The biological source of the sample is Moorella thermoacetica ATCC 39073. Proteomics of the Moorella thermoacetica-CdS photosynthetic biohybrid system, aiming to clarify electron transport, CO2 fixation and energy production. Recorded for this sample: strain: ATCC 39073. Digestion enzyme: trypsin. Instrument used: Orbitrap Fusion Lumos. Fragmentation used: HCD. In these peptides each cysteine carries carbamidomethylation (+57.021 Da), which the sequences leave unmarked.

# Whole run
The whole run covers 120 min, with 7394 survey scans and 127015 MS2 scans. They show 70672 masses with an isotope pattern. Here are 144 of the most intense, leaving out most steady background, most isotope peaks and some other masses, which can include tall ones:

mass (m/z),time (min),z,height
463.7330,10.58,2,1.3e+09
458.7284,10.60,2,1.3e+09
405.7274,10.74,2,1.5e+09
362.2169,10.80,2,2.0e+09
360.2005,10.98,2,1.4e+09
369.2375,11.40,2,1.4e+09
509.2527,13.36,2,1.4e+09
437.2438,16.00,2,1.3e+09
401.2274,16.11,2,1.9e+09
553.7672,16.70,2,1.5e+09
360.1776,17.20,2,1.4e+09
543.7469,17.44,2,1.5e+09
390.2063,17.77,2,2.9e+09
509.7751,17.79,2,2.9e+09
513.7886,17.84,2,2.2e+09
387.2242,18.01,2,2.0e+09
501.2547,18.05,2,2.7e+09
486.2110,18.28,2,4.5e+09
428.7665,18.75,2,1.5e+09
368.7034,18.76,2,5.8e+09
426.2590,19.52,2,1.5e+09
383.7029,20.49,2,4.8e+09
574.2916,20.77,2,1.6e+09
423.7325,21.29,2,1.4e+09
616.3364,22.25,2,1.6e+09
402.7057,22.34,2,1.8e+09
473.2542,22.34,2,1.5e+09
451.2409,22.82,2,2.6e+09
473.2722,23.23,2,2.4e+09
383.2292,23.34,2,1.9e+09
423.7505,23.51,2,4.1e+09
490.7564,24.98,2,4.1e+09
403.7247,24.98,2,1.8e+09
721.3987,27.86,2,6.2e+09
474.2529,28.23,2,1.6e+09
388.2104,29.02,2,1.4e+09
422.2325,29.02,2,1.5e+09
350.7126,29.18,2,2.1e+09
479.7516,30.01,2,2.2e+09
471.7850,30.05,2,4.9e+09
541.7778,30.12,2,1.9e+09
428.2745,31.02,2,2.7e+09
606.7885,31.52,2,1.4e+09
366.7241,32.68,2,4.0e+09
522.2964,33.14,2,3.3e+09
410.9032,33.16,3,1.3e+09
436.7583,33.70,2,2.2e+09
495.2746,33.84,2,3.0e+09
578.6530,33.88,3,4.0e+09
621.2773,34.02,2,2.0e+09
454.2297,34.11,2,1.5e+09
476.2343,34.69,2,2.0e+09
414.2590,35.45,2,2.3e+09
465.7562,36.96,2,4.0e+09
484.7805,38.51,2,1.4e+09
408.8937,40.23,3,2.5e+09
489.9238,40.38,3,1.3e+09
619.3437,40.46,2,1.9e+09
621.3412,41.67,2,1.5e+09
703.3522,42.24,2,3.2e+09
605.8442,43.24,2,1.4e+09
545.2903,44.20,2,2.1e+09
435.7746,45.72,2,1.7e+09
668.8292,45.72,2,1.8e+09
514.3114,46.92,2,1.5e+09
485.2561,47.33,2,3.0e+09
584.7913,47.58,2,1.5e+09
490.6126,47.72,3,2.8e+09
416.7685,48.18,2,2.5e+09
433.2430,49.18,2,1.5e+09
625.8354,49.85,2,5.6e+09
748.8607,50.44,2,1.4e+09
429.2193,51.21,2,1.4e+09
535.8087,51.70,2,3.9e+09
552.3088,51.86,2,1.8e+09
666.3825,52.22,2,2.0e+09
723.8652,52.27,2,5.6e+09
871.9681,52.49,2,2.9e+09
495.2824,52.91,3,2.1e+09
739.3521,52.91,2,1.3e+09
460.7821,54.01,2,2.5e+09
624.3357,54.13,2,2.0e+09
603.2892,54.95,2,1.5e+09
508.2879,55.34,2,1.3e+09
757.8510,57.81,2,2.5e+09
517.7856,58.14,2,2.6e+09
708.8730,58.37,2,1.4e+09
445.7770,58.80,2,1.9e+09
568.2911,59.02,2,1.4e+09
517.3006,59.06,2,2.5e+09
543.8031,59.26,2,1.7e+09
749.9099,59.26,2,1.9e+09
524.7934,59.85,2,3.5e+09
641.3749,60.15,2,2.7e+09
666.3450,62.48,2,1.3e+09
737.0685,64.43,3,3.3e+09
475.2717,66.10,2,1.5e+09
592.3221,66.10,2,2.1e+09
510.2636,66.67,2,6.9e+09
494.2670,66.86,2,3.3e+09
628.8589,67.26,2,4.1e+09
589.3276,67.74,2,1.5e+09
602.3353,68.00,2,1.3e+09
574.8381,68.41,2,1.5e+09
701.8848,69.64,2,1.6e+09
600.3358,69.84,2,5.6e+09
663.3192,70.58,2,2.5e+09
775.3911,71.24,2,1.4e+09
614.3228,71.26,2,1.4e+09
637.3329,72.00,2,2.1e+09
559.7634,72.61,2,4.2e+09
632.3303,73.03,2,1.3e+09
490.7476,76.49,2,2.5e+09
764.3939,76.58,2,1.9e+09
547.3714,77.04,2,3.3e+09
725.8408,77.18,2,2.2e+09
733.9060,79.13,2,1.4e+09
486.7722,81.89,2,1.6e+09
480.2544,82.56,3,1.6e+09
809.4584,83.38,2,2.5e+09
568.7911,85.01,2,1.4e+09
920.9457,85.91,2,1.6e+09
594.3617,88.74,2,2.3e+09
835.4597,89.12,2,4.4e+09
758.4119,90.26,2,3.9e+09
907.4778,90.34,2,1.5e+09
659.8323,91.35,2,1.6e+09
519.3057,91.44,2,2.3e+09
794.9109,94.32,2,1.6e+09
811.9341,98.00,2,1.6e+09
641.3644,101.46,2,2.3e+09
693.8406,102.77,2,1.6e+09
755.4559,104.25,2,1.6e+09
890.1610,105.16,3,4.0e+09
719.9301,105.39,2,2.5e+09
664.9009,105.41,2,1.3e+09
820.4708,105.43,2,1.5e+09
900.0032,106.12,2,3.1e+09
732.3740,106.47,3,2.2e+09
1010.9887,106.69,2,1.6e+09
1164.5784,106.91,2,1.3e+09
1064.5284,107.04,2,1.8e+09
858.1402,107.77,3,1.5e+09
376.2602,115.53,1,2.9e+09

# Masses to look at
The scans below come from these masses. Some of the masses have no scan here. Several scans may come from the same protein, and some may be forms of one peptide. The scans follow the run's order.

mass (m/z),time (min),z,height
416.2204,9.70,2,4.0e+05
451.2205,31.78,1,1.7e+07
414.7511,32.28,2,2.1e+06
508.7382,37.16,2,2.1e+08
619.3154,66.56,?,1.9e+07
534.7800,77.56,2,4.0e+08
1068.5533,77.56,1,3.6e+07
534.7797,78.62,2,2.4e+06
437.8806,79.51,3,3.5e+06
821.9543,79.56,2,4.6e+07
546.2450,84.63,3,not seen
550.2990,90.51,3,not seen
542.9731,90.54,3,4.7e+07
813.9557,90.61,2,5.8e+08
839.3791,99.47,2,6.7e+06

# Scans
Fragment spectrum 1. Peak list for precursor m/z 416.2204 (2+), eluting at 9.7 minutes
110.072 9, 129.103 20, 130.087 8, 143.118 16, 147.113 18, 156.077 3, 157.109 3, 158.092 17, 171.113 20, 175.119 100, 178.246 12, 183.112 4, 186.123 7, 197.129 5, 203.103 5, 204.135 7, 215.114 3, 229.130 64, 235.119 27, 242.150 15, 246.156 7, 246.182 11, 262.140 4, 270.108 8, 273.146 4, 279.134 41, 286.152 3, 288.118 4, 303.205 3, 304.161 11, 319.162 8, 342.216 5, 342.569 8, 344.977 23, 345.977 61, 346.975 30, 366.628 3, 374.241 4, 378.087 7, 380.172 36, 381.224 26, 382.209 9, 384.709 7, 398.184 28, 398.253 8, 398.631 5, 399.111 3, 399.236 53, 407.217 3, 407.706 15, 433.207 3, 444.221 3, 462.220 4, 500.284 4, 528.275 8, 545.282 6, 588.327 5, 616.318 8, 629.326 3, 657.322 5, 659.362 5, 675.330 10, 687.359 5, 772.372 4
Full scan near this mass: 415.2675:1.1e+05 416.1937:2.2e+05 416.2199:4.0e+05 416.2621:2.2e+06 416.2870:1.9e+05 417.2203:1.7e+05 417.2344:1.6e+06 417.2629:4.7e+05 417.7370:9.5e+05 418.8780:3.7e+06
Plausible peptides: no peptide assigned

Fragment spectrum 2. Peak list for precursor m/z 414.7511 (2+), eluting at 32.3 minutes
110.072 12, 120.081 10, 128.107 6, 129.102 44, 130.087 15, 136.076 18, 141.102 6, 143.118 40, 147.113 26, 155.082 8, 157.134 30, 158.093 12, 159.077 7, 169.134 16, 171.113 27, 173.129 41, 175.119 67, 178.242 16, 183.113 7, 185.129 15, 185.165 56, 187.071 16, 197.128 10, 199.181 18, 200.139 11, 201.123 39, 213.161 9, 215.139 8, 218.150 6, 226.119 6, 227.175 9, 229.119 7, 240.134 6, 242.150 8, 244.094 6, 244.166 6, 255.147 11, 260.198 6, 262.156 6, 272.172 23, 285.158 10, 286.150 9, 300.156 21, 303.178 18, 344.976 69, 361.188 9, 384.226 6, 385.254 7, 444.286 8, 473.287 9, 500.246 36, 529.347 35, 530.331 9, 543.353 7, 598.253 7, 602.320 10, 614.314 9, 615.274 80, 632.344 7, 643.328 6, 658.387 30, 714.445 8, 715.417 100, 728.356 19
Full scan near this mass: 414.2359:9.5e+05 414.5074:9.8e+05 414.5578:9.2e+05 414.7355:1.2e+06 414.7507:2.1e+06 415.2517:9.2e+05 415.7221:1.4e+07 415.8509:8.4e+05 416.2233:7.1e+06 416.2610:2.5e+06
Plausible peptides:
#1 LGELIQR: 90%
Explained peaks: 715.417 y6; 175.119 y1; 143.118 a2; 529.347 y4; 658.387 y5; 171.113 b2; 300.156 b3; 303.178 y2; 158.093 y1-NH3; 286.150 y2-NH3

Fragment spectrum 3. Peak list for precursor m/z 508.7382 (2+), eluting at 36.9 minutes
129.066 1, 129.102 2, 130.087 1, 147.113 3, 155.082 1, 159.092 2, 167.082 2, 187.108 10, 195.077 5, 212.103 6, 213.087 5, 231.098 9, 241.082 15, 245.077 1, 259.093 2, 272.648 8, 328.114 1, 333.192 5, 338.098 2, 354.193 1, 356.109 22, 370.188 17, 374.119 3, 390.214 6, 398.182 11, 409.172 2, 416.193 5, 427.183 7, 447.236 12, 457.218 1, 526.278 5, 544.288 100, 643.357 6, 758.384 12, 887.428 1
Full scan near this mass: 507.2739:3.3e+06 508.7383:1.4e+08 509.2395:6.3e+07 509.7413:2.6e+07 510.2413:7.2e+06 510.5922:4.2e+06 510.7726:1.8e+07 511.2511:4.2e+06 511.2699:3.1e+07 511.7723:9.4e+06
Plausible peptides:
#1 EEDVPGGWK: 99%
Explained peaks: 544.288 y5; 356.109 b3-H2O; 241.082 b2-H2O; 447.236 y4; 758.384 y7; 398.182 int(PGGW); 231.098 a2; 272.648 y5^2+; 212.103 int(PGG); 643.357 y6; 390.214 y3; 333.192 y2; 147.113 y1; 374.119 b3; 159.092 immonium W; 259.093 b2; 129.102 y1-H2O; 887.428 y8; 155.082 int(PG); 130.087 y1-NH3; 245.077 int(ED)

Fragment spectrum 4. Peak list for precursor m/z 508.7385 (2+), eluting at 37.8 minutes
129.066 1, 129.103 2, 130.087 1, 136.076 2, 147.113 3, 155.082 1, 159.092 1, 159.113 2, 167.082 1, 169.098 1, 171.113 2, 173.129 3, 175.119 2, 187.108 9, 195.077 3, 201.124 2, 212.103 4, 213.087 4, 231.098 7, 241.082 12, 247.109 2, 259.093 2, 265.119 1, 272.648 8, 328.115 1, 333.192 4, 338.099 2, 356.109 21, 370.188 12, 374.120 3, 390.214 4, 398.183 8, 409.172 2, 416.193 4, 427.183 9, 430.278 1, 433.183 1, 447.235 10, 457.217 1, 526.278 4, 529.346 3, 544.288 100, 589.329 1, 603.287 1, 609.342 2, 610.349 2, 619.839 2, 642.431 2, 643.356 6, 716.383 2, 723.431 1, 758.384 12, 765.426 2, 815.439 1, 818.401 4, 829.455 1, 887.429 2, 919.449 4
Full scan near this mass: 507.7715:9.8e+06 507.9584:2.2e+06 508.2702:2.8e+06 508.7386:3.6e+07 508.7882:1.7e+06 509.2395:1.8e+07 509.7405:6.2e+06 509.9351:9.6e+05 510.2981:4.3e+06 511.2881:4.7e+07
Same precursor as scan 3. The peaks in common include that scan's y2, y3, y4, y5, y5^2+, y6, y7 and y8.
Plausible peptides:
#1 EEDVPGGWK: 99%
Explained peaks: 544.288 y5; 356.109 b3-H2O; 758.384 y7; 241.082 b2-H2O; 447.235 y4; 398.183 int(PGGW); 272.648 y5^2+; 231.098 a2; 643.356 y6; 390.214 y3; 212.103 int(PGG); 333.192 y2; 147.113 y1; 374.120 b3; 129.103 y1-H2O; 259.093 b2; 887.429 y8; 130.087 y1-NH3; 159.092 immonium W; 155.082 int(PG)

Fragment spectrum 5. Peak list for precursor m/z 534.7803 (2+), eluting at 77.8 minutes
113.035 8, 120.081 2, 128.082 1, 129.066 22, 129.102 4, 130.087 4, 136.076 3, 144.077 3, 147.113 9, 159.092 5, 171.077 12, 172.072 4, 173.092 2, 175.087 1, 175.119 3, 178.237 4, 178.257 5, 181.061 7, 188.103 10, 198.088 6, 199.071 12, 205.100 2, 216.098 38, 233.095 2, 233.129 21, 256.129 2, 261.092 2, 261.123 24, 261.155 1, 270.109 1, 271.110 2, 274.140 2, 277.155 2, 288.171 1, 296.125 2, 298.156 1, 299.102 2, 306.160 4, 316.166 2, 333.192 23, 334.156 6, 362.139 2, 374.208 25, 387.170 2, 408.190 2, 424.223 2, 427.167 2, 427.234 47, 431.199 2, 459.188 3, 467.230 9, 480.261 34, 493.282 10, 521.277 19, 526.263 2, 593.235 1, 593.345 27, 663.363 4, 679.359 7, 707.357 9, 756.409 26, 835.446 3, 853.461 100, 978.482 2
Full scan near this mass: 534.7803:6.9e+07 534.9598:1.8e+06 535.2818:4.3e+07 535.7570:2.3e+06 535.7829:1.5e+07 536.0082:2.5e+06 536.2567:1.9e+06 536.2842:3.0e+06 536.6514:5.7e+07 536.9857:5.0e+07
Plausible peptides:
#1 TNPYIFWK: 99%
Explained peaks: 853.461 y6; 427.234 y6^2+; 216.098 b2; 480.261 y3; 593.345 y4; 756.409 y5; 374.208 int(PYI); 261.123 int(PY); 333.192 y2; 233.129 int(PY-CO); 521.277 int(PYIF); 199.071 b2-NH3; 188.103 a2; 147.113 y1; 707.357 int(PYIFW); 198.088 b2-H2O; 334.156 int(FW); 159.092 immonium W; 129.102 y1-H2O; 306.160 int(FW-CO); 130.087 y1-NH3; 136.076 immonium Y; 459.188 b4-NH3; 296.125 b3-NH3; 526.263 prec-NH3^2+; 424.223 int(YIF); 316.166 y2-NH3; 277.155 int(YI); 120.081 immonium F

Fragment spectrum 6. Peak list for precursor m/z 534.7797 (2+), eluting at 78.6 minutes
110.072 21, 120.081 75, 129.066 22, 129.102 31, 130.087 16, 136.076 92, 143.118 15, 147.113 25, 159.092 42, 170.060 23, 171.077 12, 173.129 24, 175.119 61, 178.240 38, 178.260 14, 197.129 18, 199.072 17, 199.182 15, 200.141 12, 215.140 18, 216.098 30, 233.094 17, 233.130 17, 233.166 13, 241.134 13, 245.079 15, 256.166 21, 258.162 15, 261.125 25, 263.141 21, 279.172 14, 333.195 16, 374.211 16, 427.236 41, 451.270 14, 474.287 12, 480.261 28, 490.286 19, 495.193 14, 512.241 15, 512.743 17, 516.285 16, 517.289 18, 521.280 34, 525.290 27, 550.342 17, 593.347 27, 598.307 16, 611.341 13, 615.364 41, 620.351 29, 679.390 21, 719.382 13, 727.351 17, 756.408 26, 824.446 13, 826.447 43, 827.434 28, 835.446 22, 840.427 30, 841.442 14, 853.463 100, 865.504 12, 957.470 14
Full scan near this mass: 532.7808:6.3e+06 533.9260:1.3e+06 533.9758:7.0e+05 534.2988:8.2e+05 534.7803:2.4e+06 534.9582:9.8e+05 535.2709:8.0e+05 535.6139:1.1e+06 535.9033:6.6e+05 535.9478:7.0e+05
The same precursor as scan 5. Recurring here: that scan's b2, y1, y2, y3, y4, y5, y6 and y6^2+.
Plausible peptides:
#1 TNPYIFWK: 99%
Explained peaks: 853.463 y6; 136.076 immonium Y; 120.081 immonium F; 159.092 immonium W; 427.236 y6^2+; 521.280 int(PYIF); 129.102 y1-H2O; 216.098 b2; 480.261 y3; 593.347 y4; 756.408 y5; 147.113 y1; 199.072 b2-NH3; 374.211 int(PYI); 130.087 y1-NH3; 333.195 y2

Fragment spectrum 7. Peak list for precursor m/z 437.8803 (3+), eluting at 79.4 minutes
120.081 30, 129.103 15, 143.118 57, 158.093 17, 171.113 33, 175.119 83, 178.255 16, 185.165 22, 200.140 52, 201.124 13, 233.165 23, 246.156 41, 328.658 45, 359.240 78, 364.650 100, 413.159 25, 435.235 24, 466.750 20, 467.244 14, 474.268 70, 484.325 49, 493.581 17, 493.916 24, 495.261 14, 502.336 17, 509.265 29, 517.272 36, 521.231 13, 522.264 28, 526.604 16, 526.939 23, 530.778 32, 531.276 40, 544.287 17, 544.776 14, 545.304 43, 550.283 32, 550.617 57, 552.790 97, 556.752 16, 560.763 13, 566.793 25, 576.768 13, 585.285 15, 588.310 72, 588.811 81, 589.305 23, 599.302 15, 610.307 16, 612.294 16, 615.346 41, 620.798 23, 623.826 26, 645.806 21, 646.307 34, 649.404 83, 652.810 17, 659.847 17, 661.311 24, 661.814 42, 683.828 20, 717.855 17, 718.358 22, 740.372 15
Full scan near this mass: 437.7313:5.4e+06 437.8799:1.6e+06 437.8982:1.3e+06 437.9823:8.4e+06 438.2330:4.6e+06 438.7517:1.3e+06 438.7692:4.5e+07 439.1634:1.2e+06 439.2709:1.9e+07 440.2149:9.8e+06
Plausible peptides: unassigned

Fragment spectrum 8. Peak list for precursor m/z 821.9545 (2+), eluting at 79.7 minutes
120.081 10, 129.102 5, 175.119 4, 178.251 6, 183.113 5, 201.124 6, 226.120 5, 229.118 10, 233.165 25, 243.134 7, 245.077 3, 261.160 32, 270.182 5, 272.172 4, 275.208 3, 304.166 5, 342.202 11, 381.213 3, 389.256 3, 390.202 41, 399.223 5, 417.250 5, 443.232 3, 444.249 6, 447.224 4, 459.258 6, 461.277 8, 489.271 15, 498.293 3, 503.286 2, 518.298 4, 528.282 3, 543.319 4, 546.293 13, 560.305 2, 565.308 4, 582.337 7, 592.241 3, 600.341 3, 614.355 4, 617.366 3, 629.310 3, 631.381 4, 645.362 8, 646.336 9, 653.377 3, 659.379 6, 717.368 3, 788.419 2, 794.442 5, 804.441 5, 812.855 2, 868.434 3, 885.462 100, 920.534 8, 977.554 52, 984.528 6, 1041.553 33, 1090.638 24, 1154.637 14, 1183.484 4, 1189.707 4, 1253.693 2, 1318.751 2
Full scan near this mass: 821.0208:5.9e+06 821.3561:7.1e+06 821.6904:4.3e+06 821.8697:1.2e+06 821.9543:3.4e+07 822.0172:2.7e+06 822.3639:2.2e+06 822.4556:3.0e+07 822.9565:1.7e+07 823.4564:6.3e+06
Plausible peptides:
#1 FLEVIGVPAAPQM[+15.9949]VR: 99%
Explained peaks: 885.462 y8; 977.554 y10-CH4SO; 390.202 b3; 1041.553 y10; 261.160 b2; 233.165 a2; 1090.638 y11-CH4SO; 489.271 b4; 1154.637 y11; 342.202 int(LEV); 120.081 immonium F; 229.118 int(EV); 646.336 y5; 920.534 y9-CH4SO; 461.277 a4; 243.134 int(LE); 582.337 y5-CH4SO; 659.379 b6; 984.528 y9; 201.124 int(EV-CO); 270.182 int(VIG); 226.120 int(PQ); 399.223 int(EVIG); 1189.707 y12-CH4SO; 175.119 y1; 631.381 a6; 717.368 y6; 629.310 y5-NH3; 868.434 y8-NH3; 443.232 y8^2+; 653.377 y6-CH4SO; 788.419 y7; 1253.693 y12; 1318.751 y13-CH4SO

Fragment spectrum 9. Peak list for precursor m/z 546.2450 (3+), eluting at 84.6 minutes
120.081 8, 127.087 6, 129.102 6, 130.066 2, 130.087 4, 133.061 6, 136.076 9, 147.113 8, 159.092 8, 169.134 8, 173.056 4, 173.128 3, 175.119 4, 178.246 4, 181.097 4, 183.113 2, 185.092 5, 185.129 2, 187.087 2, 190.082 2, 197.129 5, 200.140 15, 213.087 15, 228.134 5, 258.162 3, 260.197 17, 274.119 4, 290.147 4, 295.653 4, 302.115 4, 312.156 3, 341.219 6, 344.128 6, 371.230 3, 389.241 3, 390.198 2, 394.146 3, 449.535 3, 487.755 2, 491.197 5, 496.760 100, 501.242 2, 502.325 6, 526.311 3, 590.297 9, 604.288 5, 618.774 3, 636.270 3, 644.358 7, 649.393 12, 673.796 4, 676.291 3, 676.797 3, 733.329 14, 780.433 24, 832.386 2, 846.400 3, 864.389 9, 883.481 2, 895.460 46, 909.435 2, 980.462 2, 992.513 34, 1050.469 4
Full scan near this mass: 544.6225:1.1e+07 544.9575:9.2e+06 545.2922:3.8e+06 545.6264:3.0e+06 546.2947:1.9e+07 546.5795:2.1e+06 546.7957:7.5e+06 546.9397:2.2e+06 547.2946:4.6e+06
Plausible peptides:
#1 VWDWWMEEGKN[+0.9840]R: 75%
Explained peaks: 864.389 y7; 159.092 immonium W; 175.119 y1; 1050.469 y8; 290.147 y2; 258.162 a2; 676.797 y10^2+ isotope; 676.291 y10^2+; 618.774 y9^2+

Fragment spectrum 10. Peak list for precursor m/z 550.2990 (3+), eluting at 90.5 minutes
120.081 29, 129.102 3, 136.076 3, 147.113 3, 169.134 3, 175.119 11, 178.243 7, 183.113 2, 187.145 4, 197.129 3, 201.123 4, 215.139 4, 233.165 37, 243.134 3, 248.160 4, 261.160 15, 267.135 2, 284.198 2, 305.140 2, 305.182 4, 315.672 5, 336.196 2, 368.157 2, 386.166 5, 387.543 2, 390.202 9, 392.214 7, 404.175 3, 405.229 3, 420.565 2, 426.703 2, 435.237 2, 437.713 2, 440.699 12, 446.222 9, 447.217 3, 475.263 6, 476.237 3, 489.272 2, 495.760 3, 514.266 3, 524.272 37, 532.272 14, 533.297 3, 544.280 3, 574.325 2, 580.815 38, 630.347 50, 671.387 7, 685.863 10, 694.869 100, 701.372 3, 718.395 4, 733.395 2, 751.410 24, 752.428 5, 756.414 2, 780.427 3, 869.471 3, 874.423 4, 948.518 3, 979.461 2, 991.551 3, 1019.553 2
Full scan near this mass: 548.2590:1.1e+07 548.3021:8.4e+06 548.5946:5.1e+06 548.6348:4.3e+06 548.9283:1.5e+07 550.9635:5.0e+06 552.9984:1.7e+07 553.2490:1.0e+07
Plausible peptides: no confident match

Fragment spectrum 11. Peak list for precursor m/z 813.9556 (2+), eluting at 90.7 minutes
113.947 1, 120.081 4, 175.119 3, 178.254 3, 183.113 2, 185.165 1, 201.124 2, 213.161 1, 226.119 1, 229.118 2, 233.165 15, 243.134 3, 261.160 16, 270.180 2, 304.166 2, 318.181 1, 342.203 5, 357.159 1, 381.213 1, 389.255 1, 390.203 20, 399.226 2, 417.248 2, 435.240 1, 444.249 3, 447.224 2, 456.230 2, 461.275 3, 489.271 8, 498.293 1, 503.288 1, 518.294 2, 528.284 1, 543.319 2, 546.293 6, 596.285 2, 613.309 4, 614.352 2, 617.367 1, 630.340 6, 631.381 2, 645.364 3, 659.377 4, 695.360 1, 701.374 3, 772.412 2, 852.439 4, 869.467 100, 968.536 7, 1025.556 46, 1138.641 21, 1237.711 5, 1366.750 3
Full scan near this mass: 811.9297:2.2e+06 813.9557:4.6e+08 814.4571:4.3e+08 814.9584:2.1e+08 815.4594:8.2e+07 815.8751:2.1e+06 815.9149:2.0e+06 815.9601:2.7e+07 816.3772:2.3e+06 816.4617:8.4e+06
Relative to scan 8, this peptide measures about 16.00 Da lighter. Shared peaks include that scan's b2, b3, b4, b6 and y1. Shifted by that mass, divided by the ion's charge: that scan's y5 to 630.340, y6 to 701.374, y7 to 772.412, y8 to 869.467, y8^2+ to 435.240.
Plausible peptides:
#1 FLEVIGVPAAPQMVR: 99%
Explained peaks: 869.467 y8; 1025.556 y10; 1138.641 y11; 390.203 b3; 261.160 b2; 233.165 a2; 489.271 b4; 968.536 y9; 630.340 y5; 1237.711 y12; 342.203 int(LEV); 120.081 immonium F; 613.309 y5-NH3; 852.439 y8-NH3; 659.377 b6; 243.134 int(LE); 1366.750 y13; 461.275 a4; 175.119 y1; 701.374 y6; 229.118 int(EV); 596.285 int(PAAPQM); 399.226 int(EVIG); 270.180 int(VIG); 772.412 y7; 201.124 int(EV-CO); 631.381 a6; 456.230 int(PQMV); 357.159 int(PQM); 226.119 int(PQ); 435.240 y8^2+; 185.165 int(VI-CO); 213.161 int(VI)

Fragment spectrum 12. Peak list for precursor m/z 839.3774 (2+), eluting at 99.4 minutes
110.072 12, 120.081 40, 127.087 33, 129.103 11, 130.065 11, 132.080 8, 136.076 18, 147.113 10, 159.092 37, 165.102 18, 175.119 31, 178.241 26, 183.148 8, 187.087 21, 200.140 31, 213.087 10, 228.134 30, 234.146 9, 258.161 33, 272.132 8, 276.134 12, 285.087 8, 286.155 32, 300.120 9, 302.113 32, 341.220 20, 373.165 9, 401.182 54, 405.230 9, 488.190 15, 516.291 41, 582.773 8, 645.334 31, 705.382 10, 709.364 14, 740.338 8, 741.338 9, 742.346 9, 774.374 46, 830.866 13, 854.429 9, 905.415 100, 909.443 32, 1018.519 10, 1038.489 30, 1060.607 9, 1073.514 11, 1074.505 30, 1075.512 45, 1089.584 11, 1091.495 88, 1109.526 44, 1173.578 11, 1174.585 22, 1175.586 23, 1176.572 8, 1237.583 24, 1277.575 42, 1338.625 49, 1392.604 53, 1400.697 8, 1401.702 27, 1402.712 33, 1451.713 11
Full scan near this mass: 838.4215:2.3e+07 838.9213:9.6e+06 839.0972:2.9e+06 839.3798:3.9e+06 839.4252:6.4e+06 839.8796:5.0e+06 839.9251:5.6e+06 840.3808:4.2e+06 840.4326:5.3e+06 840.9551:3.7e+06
Plausible peptides:
#1 VWDWWMEEGK[+42.0106]NR: 90%
Explained peaks: 905.415 y7; 1091.495 y8; 401.182 b3; 1392.604 y10; 774.374 y6; 1277.575 y9; 516.291 y4; 159.092 immonium W; 258.161 a2; 286.155 b2; 645.334 y5; 175.119 y1; 488.190 int(WDW); 830.866 prec-NH3^2+; 272.132 y2-NH3

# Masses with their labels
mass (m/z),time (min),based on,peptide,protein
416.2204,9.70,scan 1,not assigned,-
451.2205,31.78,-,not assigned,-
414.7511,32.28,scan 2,LGELIQR,Dissimilatory sulfite reductase alpha subunit (Q2RI32)
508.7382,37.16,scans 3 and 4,EEDVPGGWK,Dissimilatory sulfite reductase alpha subunit (Q2RI32)
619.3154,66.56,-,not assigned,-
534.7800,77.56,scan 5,TNPYIFWK,Dissimilatory sulfite reductase alpha subunit (Q2RI32)
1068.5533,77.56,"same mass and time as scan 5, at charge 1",TNPYIFWK,Dissimilatory sulfite reductase alpha subunit (Q2RI32)
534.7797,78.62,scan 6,TNPYIFWK,Dissimilatory sulfite reductase alpha subunit (Q2RI32)
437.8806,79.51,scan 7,not assigned,-
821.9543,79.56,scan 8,FLEVIGVPAAPQM[+15.9949]VR,Dissimilatory sulfite reductase alpha subunit (Q2RI32)
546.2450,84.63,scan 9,VWDWWMEEGKN[+0.9840]R (uncertain),"Dissimilatory sulfite reductase alpha subunit (Q2RI32), if the peptide is right"
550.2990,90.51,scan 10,not assigned,-
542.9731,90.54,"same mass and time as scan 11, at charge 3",FLEVIGVPAAPQMVR,Dissimilatory sulfite reductase alpha subunit (Q2RI32)
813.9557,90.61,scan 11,FLEVIGVPAAPQMVR,Dissimilatory sulfite reductase alpha subunit (Q2RI32)
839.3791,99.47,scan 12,VWDWWMEEGK[+42.0106]NR,Dissimilatory sulfite reductase alpha subunit (Q2RI32)

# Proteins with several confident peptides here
- Scans 2, 3, 4, 5, 6, 8, 11 and 12: 5 peptides of Dissimilatory sulfite reductase alpha subunit (Moth_1601, Q2RI32). These scans cover residues 400-411, 414-420, 426-440 and 444-460 of its 472 residues. Scan 9 may belong here too.